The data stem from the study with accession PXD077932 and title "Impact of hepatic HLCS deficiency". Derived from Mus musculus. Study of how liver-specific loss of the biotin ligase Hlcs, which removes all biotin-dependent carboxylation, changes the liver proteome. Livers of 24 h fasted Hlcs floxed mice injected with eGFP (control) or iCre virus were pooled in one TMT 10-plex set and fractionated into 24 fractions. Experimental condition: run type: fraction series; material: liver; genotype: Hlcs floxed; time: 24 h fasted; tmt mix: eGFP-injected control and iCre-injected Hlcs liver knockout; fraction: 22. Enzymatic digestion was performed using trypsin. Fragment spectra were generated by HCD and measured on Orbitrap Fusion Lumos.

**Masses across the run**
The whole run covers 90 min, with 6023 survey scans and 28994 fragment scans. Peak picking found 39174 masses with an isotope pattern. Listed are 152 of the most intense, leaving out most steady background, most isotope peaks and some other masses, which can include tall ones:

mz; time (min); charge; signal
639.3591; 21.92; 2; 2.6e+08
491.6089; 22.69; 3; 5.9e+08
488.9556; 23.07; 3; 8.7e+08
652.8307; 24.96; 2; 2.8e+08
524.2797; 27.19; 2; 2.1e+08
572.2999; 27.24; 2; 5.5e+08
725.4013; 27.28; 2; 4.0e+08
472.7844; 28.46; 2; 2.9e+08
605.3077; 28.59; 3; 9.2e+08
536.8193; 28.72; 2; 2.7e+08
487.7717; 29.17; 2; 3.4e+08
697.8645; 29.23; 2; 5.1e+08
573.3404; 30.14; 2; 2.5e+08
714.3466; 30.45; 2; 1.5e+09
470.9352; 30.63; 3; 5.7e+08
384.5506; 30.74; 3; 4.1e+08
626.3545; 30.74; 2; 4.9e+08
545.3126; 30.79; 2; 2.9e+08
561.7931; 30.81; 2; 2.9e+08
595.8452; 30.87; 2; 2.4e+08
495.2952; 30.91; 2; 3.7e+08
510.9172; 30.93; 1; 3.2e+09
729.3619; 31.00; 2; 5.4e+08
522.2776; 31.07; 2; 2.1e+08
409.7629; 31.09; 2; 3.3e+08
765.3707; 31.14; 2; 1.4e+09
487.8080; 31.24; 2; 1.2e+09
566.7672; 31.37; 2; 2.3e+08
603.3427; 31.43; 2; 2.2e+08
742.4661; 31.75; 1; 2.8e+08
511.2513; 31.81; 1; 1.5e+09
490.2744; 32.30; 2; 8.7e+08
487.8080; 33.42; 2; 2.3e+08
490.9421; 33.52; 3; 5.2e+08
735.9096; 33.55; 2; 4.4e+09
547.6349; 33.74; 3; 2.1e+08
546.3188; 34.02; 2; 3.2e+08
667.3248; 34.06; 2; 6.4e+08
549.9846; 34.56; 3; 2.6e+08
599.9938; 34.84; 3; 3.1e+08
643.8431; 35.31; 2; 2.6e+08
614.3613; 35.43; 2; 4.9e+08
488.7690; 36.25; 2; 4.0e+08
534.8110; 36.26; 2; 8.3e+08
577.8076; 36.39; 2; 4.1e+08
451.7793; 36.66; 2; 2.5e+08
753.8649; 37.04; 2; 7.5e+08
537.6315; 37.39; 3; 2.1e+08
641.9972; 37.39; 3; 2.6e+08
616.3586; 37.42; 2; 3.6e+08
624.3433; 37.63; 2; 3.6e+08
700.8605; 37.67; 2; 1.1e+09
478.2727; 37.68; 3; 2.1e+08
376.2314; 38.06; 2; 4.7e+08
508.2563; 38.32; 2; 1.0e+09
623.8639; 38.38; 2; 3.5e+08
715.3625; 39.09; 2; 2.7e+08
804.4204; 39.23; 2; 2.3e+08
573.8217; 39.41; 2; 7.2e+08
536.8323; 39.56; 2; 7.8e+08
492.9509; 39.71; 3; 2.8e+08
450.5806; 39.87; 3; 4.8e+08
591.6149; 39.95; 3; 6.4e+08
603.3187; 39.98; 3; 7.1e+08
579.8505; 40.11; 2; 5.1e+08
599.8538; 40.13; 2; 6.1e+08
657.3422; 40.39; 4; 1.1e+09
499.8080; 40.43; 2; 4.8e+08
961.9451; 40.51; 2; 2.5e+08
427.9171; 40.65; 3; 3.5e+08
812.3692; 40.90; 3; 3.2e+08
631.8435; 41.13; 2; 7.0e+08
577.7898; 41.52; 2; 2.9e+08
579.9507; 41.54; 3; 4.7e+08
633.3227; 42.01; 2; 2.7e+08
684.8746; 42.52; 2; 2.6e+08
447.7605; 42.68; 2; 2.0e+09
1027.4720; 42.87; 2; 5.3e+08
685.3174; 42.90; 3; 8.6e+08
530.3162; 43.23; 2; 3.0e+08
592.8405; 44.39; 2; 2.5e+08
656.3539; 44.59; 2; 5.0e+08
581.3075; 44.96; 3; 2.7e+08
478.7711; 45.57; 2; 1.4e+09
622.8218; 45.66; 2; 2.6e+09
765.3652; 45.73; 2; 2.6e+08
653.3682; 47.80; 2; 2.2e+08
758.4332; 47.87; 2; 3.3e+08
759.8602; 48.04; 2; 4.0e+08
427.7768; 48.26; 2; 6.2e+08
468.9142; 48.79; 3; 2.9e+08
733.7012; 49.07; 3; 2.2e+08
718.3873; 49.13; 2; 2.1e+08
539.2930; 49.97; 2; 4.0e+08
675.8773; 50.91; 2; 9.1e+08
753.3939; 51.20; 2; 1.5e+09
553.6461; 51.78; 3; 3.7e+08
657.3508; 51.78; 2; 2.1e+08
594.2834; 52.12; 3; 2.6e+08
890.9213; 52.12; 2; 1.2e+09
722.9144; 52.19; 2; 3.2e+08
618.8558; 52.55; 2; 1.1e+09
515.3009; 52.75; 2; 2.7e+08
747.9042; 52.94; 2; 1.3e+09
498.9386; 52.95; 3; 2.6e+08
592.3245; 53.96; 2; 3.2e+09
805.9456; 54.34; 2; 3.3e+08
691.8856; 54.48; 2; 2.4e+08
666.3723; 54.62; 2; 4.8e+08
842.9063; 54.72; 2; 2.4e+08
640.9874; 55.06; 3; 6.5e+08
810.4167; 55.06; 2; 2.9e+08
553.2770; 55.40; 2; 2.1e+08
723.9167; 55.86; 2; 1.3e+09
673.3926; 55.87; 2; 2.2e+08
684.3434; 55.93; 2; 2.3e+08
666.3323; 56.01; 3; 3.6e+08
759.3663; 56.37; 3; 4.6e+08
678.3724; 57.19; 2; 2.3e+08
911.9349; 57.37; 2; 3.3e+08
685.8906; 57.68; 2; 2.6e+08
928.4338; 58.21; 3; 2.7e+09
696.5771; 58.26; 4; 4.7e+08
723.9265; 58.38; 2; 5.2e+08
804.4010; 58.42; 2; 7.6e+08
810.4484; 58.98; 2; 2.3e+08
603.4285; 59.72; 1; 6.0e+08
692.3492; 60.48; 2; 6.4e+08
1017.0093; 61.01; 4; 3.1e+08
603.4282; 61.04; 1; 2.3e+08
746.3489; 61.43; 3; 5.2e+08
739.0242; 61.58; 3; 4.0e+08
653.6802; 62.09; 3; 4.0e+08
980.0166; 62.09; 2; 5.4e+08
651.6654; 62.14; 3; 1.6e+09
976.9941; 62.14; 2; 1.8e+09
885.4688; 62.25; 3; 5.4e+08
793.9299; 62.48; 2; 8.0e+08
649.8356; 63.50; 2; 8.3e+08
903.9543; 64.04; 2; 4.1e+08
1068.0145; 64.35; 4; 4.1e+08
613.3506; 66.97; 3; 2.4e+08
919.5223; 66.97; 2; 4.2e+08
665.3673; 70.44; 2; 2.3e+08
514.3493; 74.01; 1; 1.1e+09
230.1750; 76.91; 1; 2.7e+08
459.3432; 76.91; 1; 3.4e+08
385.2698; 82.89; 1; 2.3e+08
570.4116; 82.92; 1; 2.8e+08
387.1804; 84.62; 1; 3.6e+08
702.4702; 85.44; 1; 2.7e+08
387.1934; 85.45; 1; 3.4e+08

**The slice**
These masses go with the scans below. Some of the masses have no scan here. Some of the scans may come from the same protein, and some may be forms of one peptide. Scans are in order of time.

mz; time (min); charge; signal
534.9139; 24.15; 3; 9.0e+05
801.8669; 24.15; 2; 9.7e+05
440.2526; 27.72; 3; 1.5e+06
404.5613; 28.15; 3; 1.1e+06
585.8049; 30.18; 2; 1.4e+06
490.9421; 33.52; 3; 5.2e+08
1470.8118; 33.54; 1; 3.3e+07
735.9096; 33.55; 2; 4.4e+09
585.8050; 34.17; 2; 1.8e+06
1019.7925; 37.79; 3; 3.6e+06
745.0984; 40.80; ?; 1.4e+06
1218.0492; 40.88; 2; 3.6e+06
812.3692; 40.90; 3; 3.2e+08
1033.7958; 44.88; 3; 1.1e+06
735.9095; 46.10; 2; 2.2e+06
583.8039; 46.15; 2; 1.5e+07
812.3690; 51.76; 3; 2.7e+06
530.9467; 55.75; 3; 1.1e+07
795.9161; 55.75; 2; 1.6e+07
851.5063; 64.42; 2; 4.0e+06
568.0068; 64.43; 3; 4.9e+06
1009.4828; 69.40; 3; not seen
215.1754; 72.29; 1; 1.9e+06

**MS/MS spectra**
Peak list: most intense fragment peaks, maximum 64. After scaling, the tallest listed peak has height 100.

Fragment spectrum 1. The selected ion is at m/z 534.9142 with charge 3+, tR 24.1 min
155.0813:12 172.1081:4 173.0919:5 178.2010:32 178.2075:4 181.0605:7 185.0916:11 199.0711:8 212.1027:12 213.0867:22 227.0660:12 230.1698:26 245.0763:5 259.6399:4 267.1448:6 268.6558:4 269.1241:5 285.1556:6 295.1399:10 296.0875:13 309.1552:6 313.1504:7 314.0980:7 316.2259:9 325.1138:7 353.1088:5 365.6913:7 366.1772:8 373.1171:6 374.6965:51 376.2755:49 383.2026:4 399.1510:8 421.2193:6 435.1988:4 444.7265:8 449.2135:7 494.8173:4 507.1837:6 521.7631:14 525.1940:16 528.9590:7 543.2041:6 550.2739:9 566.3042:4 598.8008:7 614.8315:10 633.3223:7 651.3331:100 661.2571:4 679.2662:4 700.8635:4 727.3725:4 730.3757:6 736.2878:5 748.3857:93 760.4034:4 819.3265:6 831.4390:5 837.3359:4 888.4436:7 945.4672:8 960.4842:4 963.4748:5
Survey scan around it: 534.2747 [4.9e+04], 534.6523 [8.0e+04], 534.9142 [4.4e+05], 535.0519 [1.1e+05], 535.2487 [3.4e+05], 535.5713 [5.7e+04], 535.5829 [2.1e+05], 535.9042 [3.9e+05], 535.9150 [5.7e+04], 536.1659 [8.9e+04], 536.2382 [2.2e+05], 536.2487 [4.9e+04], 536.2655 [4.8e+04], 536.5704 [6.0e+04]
ID: EDSGPGPGGTPDC(cam)K(tmt)
Conf.: very strong, 99%
Fragment annotation:
376.2755	y1 +K(tmt)
268.6558	y2^2 +C(cam)
651.3331	y3 +D
748.3857	y4 +P
374.6965	y4^2
963.4748	y7 +GGT
245.0763	b2 +ED
543.2041	b6
633.3223	y3-18
730.3757	y4-18
365.6913	y4-18^2
888.4436	y6-18
444.7265	y6-18^2
945.4672	y7-18
521.7631	y8-18^2
550.2739	y9-18^2
598.8008	y10-18^2
227.0660	b2-18
314.0980	b3-18
525.1940	b6-18
679.2662	b8-18
736.2878	b9-18
837.3359	b10-18
155.0813	GP internal
185.0916	PD-28 internal
212.1027	GPG internal
213.0867	PD internal
269.1241	GPGG internal
309.1552	GPGP internal
313.1504	PGGT internal
366.1772	PGPGG internal
373.1171	PDC(cam) internal
230.1698	intact tag

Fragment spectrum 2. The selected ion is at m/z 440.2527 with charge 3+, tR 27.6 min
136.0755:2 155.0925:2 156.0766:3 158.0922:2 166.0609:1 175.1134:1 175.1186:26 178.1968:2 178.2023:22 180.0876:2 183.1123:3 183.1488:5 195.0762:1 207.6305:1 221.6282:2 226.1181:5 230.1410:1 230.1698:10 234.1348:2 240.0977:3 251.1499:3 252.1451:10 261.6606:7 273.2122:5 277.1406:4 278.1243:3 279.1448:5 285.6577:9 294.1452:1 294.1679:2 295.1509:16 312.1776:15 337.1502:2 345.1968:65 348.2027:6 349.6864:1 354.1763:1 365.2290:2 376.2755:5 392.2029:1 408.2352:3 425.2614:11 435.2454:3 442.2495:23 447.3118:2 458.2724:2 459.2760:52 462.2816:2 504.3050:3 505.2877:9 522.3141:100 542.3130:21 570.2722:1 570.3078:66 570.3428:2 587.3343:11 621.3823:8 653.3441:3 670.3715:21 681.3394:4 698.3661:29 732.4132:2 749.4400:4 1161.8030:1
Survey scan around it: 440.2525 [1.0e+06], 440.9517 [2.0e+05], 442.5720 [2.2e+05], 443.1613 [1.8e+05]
ID: (tmt)-DPQQVPIHR
Conf.: very strong, 99%
Fragment annotation:
175.1186	y1 +R
312.1776	y2 +H
425.2614	y3 +I
522.3141	y4 +P
261.6606	y4^2
621.3823	y5 +V
749.4400	y6 +Q
345.1968	b1 +(tmt)-D
442.2495	b2 +P
570.3078	b3 +Q
698.3661	b4 +Q
158.0922	y1-17
294.1679	y2-18
295.1509	y2-17
408.2352	y3-17
504.3050	y4-18
505.2877	y4-17
732.4132	y6-17
681.3394	b4-17
542.3130	a3
670.3715	a4
226.1181	PQ internal
251.1499	IH internal
348.2027	PIH internal
354.1763	PQQ internal
230.1698	intact tag

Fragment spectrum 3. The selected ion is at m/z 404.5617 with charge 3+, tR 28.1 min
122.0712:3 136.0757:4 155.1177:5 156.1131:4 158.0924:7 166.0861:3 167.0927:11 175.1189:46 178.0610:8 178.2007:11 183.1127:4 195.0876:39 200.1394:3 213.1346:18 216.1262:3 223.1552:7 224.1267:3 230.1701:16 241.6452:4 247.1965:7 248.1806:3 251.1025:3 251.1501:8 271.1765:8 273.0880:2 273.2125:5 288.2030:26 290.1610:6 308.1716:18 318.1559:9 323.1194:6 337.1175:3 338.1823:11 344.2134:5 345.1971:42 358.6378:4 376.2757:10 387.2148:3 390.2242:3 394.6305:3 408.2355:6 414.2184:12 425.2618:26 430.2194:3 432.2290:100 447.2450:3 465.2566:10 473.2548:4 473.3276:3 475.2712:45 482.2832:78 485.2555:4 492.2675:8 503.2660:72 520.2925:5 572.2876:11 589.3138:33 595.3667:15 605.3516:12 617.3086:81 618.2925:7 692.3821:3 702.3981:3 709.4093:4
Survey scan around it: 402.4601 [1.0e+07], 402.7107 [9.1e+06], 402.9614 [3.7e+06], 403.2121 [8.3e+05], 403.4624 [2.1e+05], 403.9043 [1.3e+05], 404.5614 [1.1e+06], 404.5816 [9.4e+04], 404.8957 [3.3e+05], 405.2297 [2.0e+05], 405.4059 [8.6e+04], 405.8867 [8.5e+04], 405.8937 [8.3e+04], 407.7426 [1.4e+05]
ID: (tmt)-DSANIGHLR
Conf.: very strong, 99%
Fragment annotation:
175.1189	y1 +R
288.2030	y2 +L
425.2618	y3 +H
213.1346	y3^2
482.2832	y4 +G
241.6452	y4^2
595.3667	y5 +I
709.4093	y6 +N
345.1971	b1 +(tmt)-D
432.2290	b2 +S
503.2660	b3 +A
617.3086	b4 +N
158.0924	y1-17
271.1765	y2-17
408.2355	y3-17
465.2566	y4-17
692.3821	y6-17
414.2184	b2-18
485.2555	b3-18
475.2712	a3
589.3138	a4
167.0927	GH-28 internal
195.0876	GH internal
223.1552	HL-28 internal
251.1501	HL internal
308.1716	IGH internal
230.1701	intact tag

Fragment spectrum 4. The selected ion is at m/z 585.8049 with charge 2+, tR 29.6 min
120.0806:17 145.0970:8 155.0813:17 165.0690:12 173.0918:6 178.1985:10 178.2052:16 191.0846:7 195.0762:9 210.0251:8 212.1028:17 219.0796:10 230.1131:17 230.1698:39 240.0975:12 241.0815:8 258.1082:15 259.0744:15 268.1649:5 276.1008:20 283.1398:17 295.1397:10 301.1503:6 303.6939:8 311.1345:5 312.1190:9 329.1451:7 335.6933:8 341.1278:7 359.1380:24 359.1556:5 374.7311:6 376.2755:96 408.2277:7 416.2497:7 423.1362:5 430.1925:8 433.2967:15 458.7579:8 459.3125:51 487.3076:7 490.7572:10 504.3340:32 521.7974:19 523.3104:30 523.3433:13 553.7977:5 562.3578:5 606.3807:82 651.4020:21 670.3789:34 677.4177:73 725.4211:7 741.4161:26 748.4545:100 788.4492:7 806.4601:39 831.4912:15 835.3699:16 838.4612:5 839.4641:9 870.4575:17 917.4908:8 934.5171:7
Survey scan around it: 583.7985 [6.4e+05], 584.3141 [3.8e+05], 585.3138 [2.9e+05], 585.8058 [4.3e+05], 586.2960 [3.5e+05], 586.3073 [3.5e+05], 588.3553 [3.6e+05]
ID: ATQEAFM(ox)K(tmt)
Conf.: very strong, 99%
Fragment annotation:
376.2755	y1 +K(tmt)
523.3104	y2 +M(ox)
670.3789	y3 +F
741.4161	y4 +A
870.4575	y5 +E
173.0918	b2 +AT
301.1503	b3 +Q
430.1925	b4 +E
459.3125	y2-64
606.3807	y3-64
677.4177	y4-64
806.4601	y5-64
934.5171	y6-64
490.7572	y6-18^2
155.0813	b2-18
283.1398	b3-18
145.0970	a2
311.1345	QEA-18 internal
329.1451	QEA internal
359.1556	TQE internal
120.0806	immonium F
230.1698	intact tag

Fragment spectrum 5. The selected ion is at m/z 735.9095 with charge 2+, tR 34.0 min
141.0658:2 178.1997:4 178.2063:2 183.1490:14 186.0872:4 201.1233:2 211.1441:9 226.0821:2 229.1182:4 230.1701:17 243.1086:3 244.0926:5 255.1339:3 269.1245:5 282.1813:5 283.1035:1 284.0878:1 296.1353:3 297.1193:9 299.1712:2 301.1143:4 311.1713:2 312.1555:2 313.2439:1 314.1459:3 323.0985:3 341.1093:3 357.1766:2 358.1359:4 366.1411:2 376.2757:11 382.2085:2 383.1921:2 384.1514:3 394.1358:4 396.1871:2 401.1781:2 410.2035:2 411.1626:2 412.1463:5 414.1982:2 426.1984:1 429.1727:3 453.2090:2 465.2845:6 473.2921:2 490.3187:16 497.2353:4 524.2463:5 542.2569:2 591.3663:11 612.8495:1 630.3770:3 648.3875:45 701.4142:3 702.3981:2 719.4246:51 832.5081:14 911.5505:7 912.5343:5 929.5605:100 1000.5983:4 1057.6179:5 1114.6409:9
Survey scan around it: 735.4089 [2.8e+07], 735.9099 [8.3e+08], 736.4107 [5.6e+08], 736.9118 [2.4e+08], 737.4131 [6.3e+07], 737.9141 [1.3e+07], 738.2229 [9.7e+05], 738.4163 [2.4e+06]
ID: LDQGGAPLAGTNK(tmt)
Conf.: very strong, 99%
Fragment annotation:
376.2757	y1 +K(tmt)
490.3187	y2 +N
591.3663	y3 +T
648.3875	y4 +G
719.4246	y5 +A
832.5081	y6 +L
929.5605	y7 +P
465.2845	y7^2
1000.5983	y8 +A
1057.6179	y9 +G
1114.6409	y10 +G
229.1182	b2 +LD
357.1766	b3 +Q
414.1982	b4 +G
542.2569	b6 +GA
473.2921	y2-17
630.3770	y4-18
701.4142	y5-18
702.3981	y5-17
911.5505	y7-18
912.5343	y7-17
612.8495	y11-18^2
396.1871	b4-18
453.2090	b5-18
524.2463	b6-18
201.1233	a2
183.1490	PL-28 internal
186.0872	QG internal
211.1441	PL internal
243.1086	QGG internal
244.0926	DQ internal
282.1813	APL internal
301.1143	DQG internal
314.1459	QGGA internal
358.1359	DQGG internal
230.1701	intact tag

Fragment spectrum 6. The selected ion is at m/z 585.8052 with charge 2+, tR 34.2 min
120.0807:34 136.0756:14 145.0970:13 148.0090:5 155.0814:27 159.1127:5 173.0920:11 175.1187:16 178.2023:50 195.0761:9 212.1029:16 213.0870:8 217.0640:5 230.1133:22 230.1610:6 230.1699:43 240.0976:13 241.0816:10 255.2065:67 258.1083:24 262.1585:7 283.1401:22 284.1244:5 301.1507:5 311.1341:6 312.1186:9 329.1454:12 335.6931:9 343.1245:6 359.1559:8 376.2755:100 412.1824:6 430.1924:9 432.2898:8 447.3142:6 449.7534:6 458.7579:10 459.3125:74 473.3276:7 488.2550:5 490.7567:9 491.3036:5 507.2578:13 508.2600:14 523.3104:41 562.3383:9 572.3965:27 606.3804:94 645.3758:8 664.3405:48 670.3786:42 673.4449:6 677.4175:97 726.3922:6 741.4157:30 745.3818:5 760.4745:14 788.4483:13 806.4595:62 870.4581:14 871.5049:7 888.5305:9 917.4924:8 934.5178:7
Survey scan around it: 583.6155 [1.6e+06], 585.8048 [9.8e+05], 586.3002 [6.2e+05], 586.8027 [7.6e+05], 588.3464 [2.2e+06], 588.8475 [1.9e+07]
Same precursor as scan 4, but 5 min later. Shared peaks include scan 4's b2, b3, b4, y1, y2, y3, y4 and y5.
ID: ATQEAFM(ox)K(tmt)
Conf.: very strong, 99%
Fragment annotation:
376.2755	y1 +K(tmt)
523.3104	y2 +M(ox)
670.3786	y3 +F
741.4157	y4 +A
870.4581	y5 +E
173.0920	b2 +AT
301.1507	b3 +Q
430.1924	b4 +E
459.3125	y2-64
606.3804	y3-64
677.4175	y4-64
806.4595	y5-64
934.5178	y6-64
490.7567	y6-18^2
155.0814	b2-18
283.1401	b3-18
284.1244	b3-17
412.1824	b4-18
145.0970	a2
311.1341	QEA-18 internal
329.1454	QEA internal
359.1559	TQE internal
120.0807	immonium F
230.1699	intact tag

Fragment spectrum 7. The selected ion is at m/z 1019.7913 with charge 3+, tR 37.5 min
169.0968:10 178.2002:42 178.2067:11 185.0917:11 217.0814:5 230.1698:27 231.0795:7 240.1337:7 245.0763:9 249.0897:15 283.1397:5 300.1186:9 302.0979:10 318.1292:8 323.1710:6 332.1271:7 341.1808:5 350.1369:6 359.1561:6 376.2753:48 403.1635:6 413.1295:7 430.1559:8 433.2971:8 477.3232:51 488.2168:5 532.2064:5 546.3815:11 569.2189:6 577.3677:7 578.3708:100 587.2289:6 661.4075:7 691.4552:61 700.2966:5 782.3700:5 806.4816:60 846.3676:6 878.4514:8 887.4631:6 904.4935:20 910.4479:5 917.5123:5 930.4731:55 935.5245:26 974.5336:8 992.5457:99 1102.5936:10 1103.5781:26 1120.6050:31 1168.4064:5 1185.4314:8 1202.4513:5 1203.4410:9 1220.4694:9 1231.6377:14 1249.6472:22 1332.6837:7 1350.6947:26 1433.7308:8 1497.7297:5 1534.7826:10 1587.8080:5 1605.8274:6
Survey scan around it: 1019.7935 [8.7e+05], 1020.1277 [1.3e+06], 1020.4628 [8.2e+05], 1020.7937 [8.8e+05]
ID: TTDEGTSNNGENPAATM(ox)TEQGEDITTK(tmt)
Conf.: strong, 95%
Fragment annotation:
376.2753	y1 +K(tmt)
477.3232	y2 +T
578.3708	y3 +T
691.4552	y4 +I
806.4816	y5 +D
935.5245	y6 +E
992.5457	y7 +G
1120.6050	y8 +Q
1249.6472	y9 +E
1350.6947	y10 +T
1497.7297	y11 +M(ox)
318.1292	b3 +TTD
1220.4694	b12
917.5123	y6-18
974.5336	y7-18
1102.5936	y8-18
1103.5781	y8-17
1231.6377	y9-18
1332.6837	y10-18
1433.7308	y11-64
1534.7826	y12-64
910.4479	y15-18^2
185.0917	b2-18
300.1186	b3-18
587.2289	b6-18
1202.4513	b12-18
1203.4410	b12-17
169.0968	PA internal
217.0814	TD internal
231.0795	TM(ox)-18 internal
240.1337	PAA internal
245.0763	DE internal
249.0897	TM(ox) internal
283.1397	NPA internal
302.0979	DEG internal
332.1271	TM(ox)T-18 internal
341.1808	PAAT internal
350.1369	TM(ox)T internal
359.1561	TEQ internal
430.1559	QGED internal
488.2168	PAATM(ox) internal
230.1698	intact tag

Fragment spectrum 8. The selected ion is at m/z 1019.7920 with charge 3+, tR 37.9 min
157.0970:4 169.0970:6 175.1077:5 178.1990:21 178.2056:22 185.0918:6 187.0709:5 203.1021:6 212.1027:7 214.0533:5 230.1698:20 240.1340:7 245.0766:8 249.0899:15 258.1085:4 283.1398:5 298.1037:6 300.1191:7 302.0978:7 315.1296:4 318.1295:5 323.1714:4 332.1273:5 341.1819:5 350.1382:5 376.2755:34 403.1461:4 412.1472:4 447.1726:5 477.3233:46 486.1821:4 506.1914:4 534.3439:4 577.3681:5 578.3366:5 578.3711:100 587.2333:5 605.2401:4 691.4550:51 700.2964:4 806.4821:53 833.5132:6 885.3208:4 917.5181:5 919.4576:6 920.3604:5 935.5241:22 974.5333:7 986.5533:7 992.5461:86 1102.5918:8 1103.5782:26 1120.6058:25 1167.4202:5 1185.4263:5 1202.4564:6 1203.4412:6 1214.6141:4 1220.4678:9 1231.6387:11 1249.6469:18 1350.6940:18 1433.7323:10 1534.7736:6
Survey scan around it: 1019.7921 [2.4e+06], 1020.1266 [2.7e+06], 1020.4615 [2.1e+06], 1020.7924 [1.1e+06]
The same precursor as scan 7 and at about the same time. Recurring here: scan 7's y3, y4, y5, y6, y7, y8, y9 and y10.
ID: TTDEGTSNNGENPAATM(ox)TEQGEDITTK(tmt)
Conf.: strong, 90%
Competing matches: TTDEGTSNNGENP(ox)AATMTEQGEDITTK(tmt), very weak, 10%
Fragment annotation for the leading candidate:
376.2755	y1 +K(tmt)
477.3233	y2 +T
578.3711	y3 +T
691.4550	y4 +I
806.4821	y5 +D
935.5241	y6 +E
992.5461	y7 +G
1120.6058	y8 +Q
1249.6469	y9 +E
1350.6940	y10 +T
919.4576	y15^2
203.1021	b2 +TT
318.1295	b3 +D
447.1726	b4 +E
605.2401	b6 +GT
920.3604	b9 +SNN
1220.4678	b12 +GEN
917.5181	y6-18
974.5333	y7-18
1102.5918	y8-18
1103.5782	y8-17
1231.6387	y9-18
1433.7323	y11-64
1534.7736	y12-64
185.0918	b2-18
300.1191	b3-18
486.1821	b5-18
587.2333	b6-18
1202.4564	b12-18
1203.4412	b12-17
175.1077	a2
169.0970	PA internal
187.0709	EG internal
212.1027	NP internal
240.1340	PAA internal
245.0766	DE internal
249.0899	TM(ox) internal
258.1085	EQ internal
283.1398	NPA internal
302.0978	DEG internal
315.1296	EQG internal
332.1273	TM(ox)T-18 internal
341.1819	PAAT internal
350.1382	TM(ox)T internal
403.1461	TDEG internal
506.1914	M(ox)TEQ internal
230.1698	intact tag

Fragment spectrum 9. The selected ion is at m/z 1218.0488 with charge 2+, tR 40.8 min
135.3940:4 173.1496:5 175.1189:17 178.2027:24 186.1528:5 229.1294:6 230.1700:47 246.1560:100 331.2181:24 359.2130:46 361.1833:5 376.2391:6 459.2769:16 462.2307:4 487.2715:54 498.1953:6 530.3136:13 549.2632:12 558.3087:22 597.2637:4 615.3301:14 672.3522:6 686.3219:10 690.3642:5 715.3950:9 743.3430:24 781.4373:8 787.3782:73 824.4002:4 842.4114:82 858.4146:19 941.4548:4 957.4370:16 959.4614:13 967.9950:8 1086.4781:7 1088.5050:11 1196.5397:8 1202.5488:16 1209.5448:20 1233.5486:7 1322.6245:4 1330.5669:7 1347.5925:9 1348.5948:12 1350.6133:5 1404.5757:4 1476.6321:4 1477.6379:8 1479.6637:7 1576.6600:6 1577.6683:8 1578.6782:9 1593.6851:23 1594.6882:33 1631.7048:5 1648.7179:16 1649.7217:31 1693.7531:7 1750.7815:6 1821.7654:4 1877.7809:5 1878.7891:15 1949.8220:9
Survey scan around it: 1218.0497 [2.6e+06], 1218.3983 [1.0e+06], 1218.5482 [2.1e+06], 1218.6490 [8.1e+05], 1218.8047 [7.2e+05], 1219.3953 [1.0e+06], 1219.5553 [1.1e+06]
ID: (tmt)-EQAGGDATENFEDVGHSTDAR
Conf.: very strong, 99%
Fragment annotation:
175.1189	y1 +R
246.1560	y2 +A
361.1833	y3 +D
462.2307	y4 +T
549.2632	y5 +S
686.3219	y6 +H
743.3430	y7 +G
842.4114	y8 +V
957.4370	y9 +D
1086.4781	y10 +E
1233.5486	y11 +F
1347.5925	y12 +N
1476.6321	y13 +E
1577.6683	y14 +T
1648.7179	y15 +A
1877.7809	y18 +GGD
359.2130	b1 +(tmt)-E
487.2715	b2 +Q
558.3087	b3 +A
615.3301	b4 +G
672.3522	b5 +G
787.3782	b6 +D
858.4146	b7 +A
959.4614	b8 +T
1088.5050	b9 +E
1202.5488	b10 +N
1593.6851	b13 +FED
229.1294	y2-17
824.4002	y8-18
1330.5669	y12-17
1631.7048	y15-17
941.4548	b8-18
1576.6600	b13-17
331.2181	a1
459.2769	a2
530.3136	a3
1209.5448	p-17^2
230.1700	intact tag
1348.5948	y12 13C
1578.6782	y14 13C
1594.6882	b13 13C
1649.7217	y15 13C

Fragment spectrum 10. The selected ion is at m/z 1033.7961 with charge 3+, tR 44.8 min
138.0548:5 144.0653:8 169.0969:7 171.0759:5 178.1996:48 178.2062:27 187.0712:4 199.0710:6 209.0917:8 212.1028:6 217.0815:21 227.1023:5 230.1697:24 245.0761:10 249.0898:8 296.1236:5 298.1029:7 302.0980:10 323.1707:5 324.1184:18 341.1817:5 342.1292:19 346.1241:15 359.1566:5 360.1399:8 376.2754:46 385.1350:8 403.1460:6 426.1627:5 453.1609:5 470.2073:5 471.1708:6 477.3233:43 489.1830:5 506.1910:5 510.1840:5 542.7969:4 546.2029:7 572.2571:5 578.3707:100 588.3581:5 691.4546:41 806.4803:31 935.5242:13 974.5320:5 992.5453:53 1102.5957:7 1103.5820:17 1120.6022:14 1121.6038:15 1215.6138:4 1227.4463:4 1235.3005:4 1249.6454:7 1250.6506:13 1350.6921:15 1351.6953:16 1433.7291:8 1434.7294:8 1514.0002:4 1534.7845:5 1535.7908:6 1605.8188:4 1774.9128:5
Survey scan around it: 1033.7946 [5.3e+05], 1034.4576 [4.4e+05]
Relative to scan 8, this peptide measures about 42.01 Da heavier. The peaks in common include scan 8's y3, y4, y5, y6, y7, y8, y9 and y10. Shifted by that mass: scan 8's b3 to 360.1399, b4 to 489.1830.
ID: (ac)-TTDEGTSNNGENPAATM(ox)TEQGEDITTK(tmt)
Conf.: very strong, 99%
Fragment annotation:
376.2754	y1 +K(tmt)
477.3233	y2 +T
578.3707	y3 +T
691.4546	y4 +I
806.4803	y5 +D
935.5242	y6 +E
992.5453	y7 +G
1120.6022	y8 +Q
1249.6454	y9 +E
1350.6921	y10 +T
144.0653	b1 +(ac)-T
360.1399	b3 +TD
489.1830	b4 +E
546.2029	b5 +G
974.5320	y7-18
1102.5957	y8-18
1103.5820	y8-17
1433.7291	y11-64
1534.7845	y12-64
1605.8188	y13-64
227.1023	b2-18
342.1292	b3-18
471.1708	b4-18
169.0969	PA internal
187.0712	EG internal
199.0710	TD-18 internal
212.1028	NP internal
217.0815	TD internal
245.0761	DE internal
249.0898	TM(ox) internal
302.0980	DEG internal
341.1817	PAAT internal
346.1241	TDE internal
359.1566	TEQ internal
403.1460	TDEG internal
506.1910	M(ox)TEQ internal
230.1697	intact tag
1121.6038	y8 13C
1351.6953	y10 13C
1434.7294	y11-64 13C
1535.7908	y12-64 13C

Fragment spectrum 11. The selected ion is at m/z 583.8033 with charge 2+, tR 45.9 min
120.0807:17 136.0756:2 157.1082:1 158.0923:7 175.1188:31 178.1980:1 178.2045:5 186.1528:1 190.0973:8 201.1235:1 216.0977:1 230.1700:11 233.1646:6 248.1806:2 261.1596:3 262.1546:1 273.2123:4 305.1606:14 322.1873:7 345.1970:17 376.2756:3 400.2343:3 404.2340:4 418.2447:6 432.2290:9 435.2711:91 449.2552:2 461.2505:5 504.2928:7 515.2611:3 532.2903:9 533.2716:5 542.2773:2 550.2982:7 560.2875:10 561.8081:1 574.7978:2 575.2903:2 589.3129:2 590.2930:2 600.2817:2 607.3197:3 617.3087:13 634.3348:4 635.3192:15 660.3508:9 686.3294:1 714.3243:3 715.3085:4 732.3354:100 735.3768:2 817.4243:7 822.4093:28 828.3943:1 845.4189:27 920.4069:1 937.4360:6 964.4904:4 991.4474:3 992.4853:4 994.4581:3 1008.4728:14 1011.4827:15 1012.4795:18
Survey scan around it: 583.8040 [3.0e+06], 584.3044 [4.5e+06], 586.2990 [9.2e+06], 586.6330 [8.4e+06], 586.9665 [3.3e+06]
ID: (tmt)-DSQGN(deam)LFR
Conf.: very strong, 99%
Fragment annotation:
175.1188	y1 +R
322.1873	y2 +F
435.2711	y3 +L
550.2982	y4 +N(deam)
607.3197	y5 +G
735.3768	y6 +Q
822.4093	y7 +S
345.1970	b1 +(tmt)-D
432.2290	b2 +S
560.2875	b3 +Q
617.3087	b4 +G
732.3354	b5 +N(deam)
845.4189	b6 +L
992.4853	b7 +F
157.1082	y1-18
158.0923	y1-17
305.1606	y2-17
418.2447	y3-17
533.2716	y4-17
590.2930	y5-17
542.2773	b3-18
600.2817	b4-17
714.3243	b5-18
715.3085	b5-17
828.3943	b6-17
404.2340	a2
532.2903	a3
589.3129	a4
817.4243	a6
964.4904	a7
574.7978	p-18^2
575.2903	p-17^2
216.0977	SQ internal
233.1646	LF-28 internal
261.1596	LF internal
120.0807	immonium F
230.1700	intact tag

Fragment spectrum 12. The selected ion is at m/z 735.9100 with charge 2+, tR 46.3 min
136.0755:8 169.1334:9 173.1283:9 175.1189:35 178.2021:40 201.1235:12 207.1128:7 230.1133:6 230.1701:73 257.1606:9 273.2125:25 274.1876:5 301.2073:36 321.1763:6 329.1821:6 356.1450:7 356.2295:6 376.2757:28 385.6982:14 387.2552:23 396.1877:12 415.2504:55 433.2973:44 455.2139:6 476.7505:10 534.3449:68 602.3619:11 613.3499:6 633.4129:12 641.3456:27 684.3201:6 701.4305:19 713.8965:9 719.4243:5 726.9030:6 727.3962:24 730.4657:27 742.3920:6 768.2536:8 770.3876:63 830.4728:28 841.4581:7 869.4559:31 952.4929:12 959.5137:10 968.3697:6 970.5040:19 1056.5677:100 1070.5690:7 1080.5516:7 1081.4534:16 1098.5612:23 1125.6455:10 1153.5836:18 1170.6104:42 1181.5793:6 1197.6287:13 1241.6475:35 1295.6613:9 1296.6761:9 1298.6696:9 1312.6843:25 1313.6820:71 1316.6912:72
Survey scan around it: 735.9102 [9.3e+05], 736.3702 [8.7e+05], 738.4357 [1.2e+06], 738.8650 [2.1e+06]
ID: (tmt)-ANPEEVTQVVR
Conf.: very strong, 99%
Fragment annotation:
175.1189	y1 +R
274.1876	y2 +V
602.3619	y5 +TQV
701.4305	y6 +V
830.4728	y7 +E
959.5137	y8 +E
1056.5677	y9 +P
1170.6104	y10 +N
301.2073	b1 +(tmt)-A
415.2504	b2 +N
641.3456	b4 +PE
770.3876	b5 +E
869.4559	b6 +V
970.5040	b7 +T
1098.5612	b8 +Q
1197.6287	b9 +V
257.1606	y2-17
356.2295	y3-17
1153.5836	y10-17
952.4929	b7-18
1080.5516	b8-18
273.2125	a1
387.2552	a2
613.3499	a4
742.3920	a5
841.4581	a6
1070.5690	a8
726.9030	p-18^2
727.3962	p-17^2
173.1283	VT-28 internal
201.1235	VT internal
230.1133	TQ internal
329.1821	VTQ internal
356.1450	PEE internal
455.2139	PEEV internal
684.3201	PEEVTQ internal
230.1701	intact tag

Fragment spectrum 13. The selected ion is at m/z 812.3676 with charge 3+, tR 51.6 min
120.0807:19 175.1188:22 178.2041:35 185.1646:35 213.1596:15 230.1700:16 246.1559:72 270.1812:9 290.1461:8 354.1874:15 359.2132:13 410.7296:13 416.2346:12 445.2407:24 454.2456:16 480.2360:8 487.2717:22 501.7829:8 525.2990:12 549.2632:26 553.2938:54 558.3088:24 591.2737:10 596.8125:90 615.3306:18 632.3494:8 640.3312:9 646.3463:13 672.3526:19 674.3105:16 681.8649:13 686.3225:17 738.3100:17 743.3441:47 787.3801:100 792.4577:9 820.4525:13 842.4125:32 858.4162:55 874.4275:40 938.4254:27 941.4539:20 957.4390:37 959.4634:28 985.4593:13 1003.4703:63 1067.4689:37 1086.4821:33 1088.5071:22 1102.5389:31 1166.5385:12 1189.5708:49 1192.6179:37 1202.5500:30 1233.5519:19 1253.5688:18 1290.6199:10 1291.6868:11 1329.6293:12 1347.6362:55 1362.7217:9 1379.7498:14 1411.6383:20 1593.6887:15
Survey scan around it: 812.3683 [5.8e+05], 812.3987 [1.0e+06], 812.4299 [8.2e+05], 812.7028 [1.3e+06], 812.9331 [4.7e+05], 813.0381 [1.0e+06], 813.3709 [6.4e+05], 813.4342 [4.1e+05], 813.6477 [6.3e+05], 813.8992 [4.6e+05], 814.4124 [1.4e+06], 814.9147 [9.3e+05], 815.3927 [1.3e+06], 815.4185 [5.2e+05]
Same neutral mass as scan 9, in a different charge state, but 11 min later. The peaks in common include that scan's y2, y5, y6, y7, y8, y9, y10 and y11.
ID: (tmt)-EQAGGDATENFEDVGHSTDAR
Conf.: very strong, 99%
Fragment annotation:
175.1188	y1 +R
246.1559	y2 +A
549.2632	y5 +STD
686.3225	y6 +H
743.3441	y7 +G
842.4125	y8 +V
957.4390	y9 +D
1086.4821	y10 +E
1233.5519	y11 +F
359.2132	b1 +(tmt)-E
487.2717	b2 +Q
558.3088	b3 +A
615.3306	b4 +G
672.3526	b5 +G
787.3801	b6 +D
858.4162	b7 +A
959.4634	b8 +T
1088.5071	b9 +E
1202.5500	b10 +N
1593.6887	b13 +FED
941.4539	b8-18
120.0807	immonium F
230.1700	intact tag

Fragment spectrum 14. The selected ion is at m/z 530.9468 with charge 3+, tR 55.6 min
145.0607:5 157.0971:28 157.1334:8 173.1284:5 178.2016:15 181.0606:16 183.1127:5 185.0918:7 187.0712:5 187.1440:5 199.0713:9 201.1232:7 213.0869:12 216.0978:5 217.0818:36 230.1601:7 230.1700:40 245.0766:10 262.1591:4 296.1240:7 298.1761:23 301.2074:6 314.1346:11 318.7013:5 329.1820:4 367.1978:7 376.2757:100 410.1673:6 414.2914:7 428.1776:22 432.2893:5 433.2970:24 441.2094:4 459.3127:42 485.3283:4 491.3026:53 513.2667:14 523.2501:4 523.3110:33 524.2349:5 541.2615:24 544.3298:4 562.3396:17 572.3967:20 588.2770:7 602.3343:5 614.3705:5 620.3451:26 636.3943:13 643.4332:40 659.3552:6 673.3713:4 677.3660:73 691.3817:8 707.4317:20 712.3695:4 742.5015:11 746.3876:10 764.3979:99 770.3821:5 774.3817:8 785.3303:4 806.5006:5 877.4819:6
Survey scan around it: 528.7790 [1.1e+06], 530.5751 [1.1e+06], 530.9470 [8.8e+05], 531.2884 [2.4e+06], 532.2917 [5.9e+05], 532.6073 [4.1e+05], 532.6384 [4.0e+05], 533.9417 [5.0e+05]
ID: DEPDTNLVALM(ox)K(tmt)
Conf.: very strong, 99%
Fragment annotation:
376.2757	y1 +K(tmt)
523.3110	y2 +M(ox)
262.1591	y2^2
636.3943	y3 +L
318.7013	y3^2
707.4317	y4 +A
806.5006	y5 +V
245.0766	b2 +DE
785.3303	b7
459.3127	y2-64
230.1601	y2-64^2
572.3967	y3-64
643.4332	y4-64
742.5015	y5-64
217.0818	a2
314.1346	a3
329.1820	TNL internal
428.1776	PDTN internal
541.2615	PDTNL internal
230.1700	intact tag

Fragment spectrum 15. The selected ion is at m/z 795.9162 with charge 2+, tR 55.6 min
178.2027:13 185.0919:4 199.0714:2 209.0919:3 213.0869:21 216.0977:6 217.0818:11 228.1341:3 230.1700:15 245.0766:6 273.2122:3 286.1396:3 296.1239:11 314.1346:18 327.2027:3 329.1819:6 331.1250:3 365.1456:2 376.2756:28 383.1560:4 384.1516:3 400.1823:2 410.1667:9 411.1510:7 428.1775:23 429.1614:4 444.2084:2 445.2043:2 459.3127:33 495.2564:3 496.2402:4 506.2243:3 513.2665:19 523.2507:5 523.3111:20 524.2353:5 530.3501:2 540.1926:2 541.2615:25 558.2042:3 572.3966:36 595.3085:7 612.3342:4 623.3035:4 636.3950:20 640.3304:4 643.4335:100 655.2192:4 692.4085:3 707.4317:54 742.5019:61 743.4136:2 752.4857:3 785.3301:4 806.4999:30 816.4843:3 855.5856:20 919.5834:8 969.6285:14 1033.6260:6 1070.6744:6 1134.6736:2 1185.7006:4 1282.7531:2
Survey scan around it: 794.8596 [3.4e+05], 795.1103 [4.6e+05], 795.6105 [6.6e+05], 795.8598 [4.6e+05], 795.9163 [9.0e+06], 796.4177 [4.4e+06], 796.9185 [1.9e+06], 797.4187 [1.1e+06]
Same neutral mass as scan 14, at another charge and at about the same time. Shared peaks include scan 14's b2, b7, y1, y2, y3, y4 and y5.
ID: DEPDTNLVALM(ox)K(tmt)
Conf.: very strong, 99%
Fragment annotation:
376.2756	y1 +K(tmt)
523.3111	y2 +M(ox)
636.3950	y3 +L
707.4317	y4 +A
806.4999	y5 +V
919.5834	y6 +L
1033.6260	y7 +N
1134.6736	y8 +T
245.0766	b2 +DE
558.2042	b5 +PDT
785.3301	b7 +NL
459.3127	y2-64
572.3966	y3-64
643.4335	y4-64
742.5019	y5-64
855.5856	y6-64
969.6285	y7-64
1070.6744	y8-64
1185.7006	y9-64
1282.7531	y10-64
540.1926	b5-18
655.2192	b6-17
217.0818	a2
314.1346	a3
327.2027	NLV internal
329.1819	TNL internal
331.1250	DTN internal
428.1775	PDTN internal
444.2084	DTNL internal
541.2615	PDTNL internal
640.3304	PDTNLV internal
230.1700	intact tag

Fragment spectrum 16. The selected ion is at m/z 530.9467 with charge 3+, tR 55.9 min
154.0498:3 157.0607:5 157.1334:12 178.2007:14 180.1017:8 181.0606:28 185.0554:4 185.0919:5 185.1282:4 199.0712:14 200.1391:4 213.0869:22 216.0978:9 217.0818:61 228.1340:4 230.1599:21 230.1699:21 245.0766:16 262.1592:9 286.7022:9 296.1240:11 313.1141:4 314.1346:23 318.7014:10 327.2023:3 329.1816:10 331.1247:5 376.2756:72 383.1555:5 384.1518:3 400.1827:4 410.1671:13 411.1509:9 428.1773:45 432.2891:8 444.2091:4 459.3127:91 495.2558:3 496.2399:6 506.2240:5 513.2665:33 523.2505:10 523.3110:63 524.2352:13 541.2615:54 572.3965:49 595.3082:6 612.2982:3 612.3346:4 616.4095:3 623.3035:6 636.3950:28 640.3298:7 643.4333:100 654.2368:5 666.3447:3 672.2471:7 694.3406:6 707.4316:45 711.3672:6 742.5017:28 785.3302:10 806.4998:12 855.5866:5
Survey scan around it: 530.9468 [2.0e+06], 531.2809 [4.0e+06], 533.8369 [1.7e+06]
The same precursor as scan 14 and at about the same time. Recurring here: scan 14's b7, y1, y2, y2^2, y3, y3^2, y4 and y5.
ID: DEPDTNLVALM(ox)K(tmt)
Conf.: very strong, 99%
Fragment annotation:
376.2756	y1 +K(tmt)
523.3110	y2 +M(ox)
262.1592	y2^2
636.3950	y3 +L
318.7014	y3^2
707.4316	y4 +A
806.4998	y5 +V
245.0766	b2 +DE
672.2471	b6
785.3302	b7 +L
459.3127	y2-64
230.1599	y2-64^2
572.3965	y3-64
286.7022	y3-64^2
643.4333	y4-64
742.5017	y5-64
855.5866	y6-64
654.2368	b6-18
217.0818	a2
314.1346	a3
313.1141	DTN-18 internal
327.2023	NLV internal
329.1816	TNL internal
331.1247	DTN internal
428.1773	PDTN internal
444.2091	DTNL internal
541.2615	PDTNL internal
640.3298	PDTNLV internal
230.1699	intact tag

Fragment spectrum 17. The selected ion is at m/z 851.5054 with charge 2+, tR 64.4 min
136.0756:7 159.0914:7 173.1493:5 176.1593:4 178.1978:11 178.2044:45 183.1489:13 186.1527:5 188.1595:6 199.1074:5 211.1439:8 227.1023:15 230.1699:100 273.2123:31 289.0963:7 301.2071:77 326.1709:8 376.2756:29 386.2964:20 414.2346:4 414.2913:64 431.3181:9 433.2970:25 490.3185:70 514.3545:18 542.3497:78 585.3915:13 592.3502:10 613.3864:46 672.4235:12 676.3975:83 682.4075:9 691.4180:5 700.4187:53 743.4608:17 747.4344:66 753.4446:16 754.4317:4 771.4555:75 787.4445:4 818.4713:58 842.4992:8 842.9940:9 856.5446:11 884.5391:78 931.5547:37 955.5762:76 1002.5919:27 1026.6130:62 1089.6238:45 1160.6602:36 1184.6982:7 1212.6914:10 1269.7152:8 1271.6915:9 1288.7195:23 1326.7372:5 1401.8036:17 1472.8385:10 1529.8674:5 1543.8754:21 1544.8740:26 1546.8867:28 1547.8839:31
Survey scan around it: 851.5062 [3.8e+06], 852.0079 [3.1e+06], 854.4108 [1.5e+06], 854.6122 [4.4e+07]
ID: (tmt)-ALQASALAAWGGK(tmt)
Conf.: very strong, 99%
Fragment annotation:
376.2756	y1 +K(tmt)
433.2970	y2 +G
490.3185	y3 +G
676.3975	y4 +W
747.4344	y5 +A
818.4713	y6 +A
931.5547	y7 +L
1002.5919	y8 +A
1089.6238	y9 +S
1160.6602	y10 +A
1288.7195	y11 +Q
1401.8036	y12 +L
301.2071	b1 +(tmt)-A
414.2913	b2 +L
542.3497	b3 +Q
613.3864	b4 +A
700.4187	b5 +S
771.4555	b6 +A
884.5391	b7 +L
955.5762	b8 +A
1026.6130	b9 +A
1212.6914	b10 +W
1269.7152	b11 +G
1326.7372	b12 +G
1271.6915	y11-17
682.4075	b5-18
753.4446	b6-18
754.4317	b6-17
273.2123	a1
386.2964	a2
514.3545	a3
585.3915	a4
672.4235	a5
743.4608	a6
856.5446	a7
1184.6982	a10
842.4992	p-18^2
842.9940	p-17^2
159.0914	immonium W
230.1699	intact tag

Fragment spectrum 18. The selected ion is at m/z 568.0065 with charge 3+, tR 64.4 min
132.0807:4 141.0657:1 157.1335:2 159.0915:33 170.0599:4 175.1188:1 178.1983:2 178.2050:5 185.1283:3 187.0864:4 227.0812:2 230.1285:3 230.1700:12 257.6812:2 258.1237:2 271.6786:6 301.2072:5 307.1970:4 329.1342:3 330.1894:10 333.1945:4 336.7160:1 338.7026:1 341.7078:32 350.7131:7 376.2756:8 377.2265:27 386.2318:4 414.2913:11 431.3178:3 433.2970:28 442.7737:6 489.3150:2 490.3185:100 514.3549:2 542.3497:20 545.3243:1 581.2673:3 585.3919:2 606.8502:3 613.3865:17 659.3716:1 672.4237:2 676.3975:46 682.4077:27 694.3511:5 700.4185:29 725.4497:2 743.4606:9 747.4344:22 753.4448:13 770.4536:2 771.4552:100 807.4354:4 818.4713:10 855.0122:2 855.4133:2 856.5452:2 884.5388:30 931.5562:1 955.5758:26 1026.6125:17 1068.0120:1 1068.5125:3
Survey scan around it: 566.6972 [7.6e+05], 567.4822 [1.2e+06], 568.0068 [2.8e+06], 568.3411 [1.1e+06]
Same neutral mass as scan 17, in a different charge state and at about the same time. Shared peaks include that scan's b9, y1, y2, y3, y4, y5, y6 and y7.
ID: (tmt)-ALQASALAAWGGK(tmt)
Conf.: very strong, 99%
Fragment annotation:
376.2756	y1 +K(tmt)
433.2970	y2 +G
490.3185	y3 +G
676.3975	y4 +W
338.7026	y4^2
747.4344	y5 +A
818.4713	y6 +A
931.5562	y7 +L
301.2072	b1 +(tmt)-A
414.2913	b2 +L
542.3497	b3 +Q
613.3865	b4 +A
700.4185	b5 +S
771.4552	b6 +A
884.5388	b7 +L
955.5758	b8 +A
1026.6125	b9 +A
659.3716	y4-17
330.1894	y4-17^2
682.4077	b5-18
753.4448	b6-18
514.3549	a3
585.3919	a4
672.4237	a5
743.4606	a6
856.5452	a7
157.1335	AL-28 internal
185.1283	AL internal
230.1285	AW-28 internal
258.1237	AW internal
159.0915	immonium W
230.1700	intact tag

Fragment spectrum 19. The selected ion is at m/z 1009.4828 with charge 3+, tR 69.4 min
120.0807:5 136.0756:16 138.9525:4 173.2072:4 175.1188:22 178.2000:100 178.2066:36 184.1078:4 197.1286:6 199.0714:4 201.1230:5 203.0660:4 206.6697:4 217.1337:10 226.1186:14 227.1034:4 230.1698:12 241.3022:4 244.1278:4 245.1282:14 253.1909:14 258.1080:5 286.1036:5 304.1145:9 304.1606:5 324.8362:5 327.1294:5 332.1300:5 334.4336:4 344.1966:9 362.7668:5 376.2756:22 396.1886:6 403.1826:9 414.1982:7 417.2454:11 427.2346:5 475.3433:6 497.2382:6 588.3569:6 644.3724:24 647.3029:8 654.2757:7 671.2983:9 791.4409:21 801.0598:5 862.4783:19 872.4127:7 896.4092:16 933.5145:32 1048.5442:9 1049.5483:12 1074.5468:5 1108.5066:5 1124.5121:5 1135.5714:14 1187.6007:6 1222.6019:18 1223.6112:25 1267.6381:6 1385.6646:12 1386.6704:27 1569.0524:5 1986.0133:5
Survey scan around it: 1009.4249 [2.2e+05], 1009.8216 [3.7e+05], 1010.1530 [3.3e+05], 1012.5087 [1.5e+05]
ID: LDGQQEPQPFVTSDVYSSDAAFGGILER
Conf.: very strong, 99%
Fragment annotation:
175.1188	y1 +R
304.1606	y2 +E
417.2454	y3 +L
644.3724	y6 +GGI
791.4409	y7 +F
862.4783	y8 +A
933.5145	y9 +A
1048.5442	y10 +D
1135.5714	y11 +S
1222.6019	y12 +S
1385.6646	y13 +Y
414.1982	b4
671.2983	b6 +QE
896.4092	b8 +PQ
396.1886	b4-18
654.2757	b6-17
201.1230	a2
258.1080	DAA internal
286.1036	TSD-18 internal
304.1145	TSD internal
344.1966	PFV internal
403.1826	VTSD internal
647.3029	PFVTSD internal
120.0807	immonium F
136.0756	immonium Y
1049.5483	y10 13C
1223.6112	y12 13C

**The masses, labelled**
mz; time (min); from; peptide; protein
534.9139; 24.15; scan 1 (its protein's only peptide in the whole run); EDSGPGPGGTPDC(cam)K(tmt); Rnf40 (rests on one peptide)
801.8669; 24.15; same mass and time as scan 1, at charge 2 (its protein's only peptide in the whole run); EDSGPGPGGTPDC(cam)K(tmt); Rnf40 (rests on one peptide)
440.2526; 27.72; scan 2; (tmt)-DPQQVPIHR; Helz2
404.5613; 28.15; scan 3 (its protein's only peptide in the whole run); (tmt)-DSANIGHLR; Vps13c (rests on one peptide)
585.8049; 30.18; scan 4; ATQEAFM(ox)K(tmt); Aldob
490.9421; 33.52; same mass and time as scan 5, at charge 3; LDQGGAPLAGTNK(tmt); Aldob
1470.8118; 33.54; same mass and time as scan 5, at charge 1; LDQGGAPLAGTNK(tmt); Aldob
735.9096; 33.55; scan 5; LDQGGAPLAGTNK(tmt); Aldob
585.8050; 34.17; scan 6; ATQEAFM(ox)K(tmt); Aldob
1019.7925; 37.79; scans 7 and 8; TTDEGTSNNGENPAATM(ox)TEQGEDITTK(tmt); Fkbp5
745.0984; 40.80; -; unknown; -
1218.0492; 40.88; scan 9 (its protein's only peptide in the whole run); (tmt)-EQAGGDATENFEDVGHSTDAR; Cyb5a (rests on one peptide)
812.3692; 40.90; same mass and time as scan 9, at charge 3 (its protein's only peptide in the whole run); (tmt)-EQAGGDATENFEDVGHSTDAR; Cyb5a (rests on one peptide)
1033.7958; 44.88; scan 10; (ac)-TTDEGTSNNGENPAATM(ox)TEQGEDITTK(tmt); Fkbp5
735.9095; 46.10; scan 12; (tmt)-ANPEEVTQVVR; Helz2
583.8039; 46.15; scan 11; (tmt)-DSQGN(deam)LFR; Aldob
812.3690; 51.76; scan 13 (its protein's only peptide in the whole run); (tmt)-EQAGGDATENFEDVGHSTDAR; Cyb5a (rests on one peptide)
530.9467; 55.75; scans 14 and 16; DEPDTNLVALM(ox)K(tmt); Ahsa1
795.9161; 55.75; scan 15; DEPDTNLVALM(ox)K(tmt); Ahsa1
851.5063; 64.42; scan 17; (tmt)-ALQASALAAWGGK(tmt); Aldob
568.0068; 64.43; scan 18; (tmt)-ALQASALAAWGGK(tmt); Aldob
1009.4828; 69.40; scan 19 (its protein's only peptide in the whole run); LDGQQEPQPFVTSDVYSSDAAFGGILER; Myorg (rests on one peptide)
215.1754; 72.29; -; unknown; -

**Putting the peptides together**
- Scans 2 and 12: 2 peptides of 3'-5' exoribonuclease HELZ2 (Helz2, E9QAM5). These scans cover residues 1466-1474 and 2790-2800 of its 2947 residues.
- Scans 4, 5, 6, 11, 17 and 18: 4 peptides of Fructose-bisphosphate aldolase B (Aldob, Q91Y97). These scans cover residues 88-95, 109-121, 305-317 and 323-330 of its 364 residues.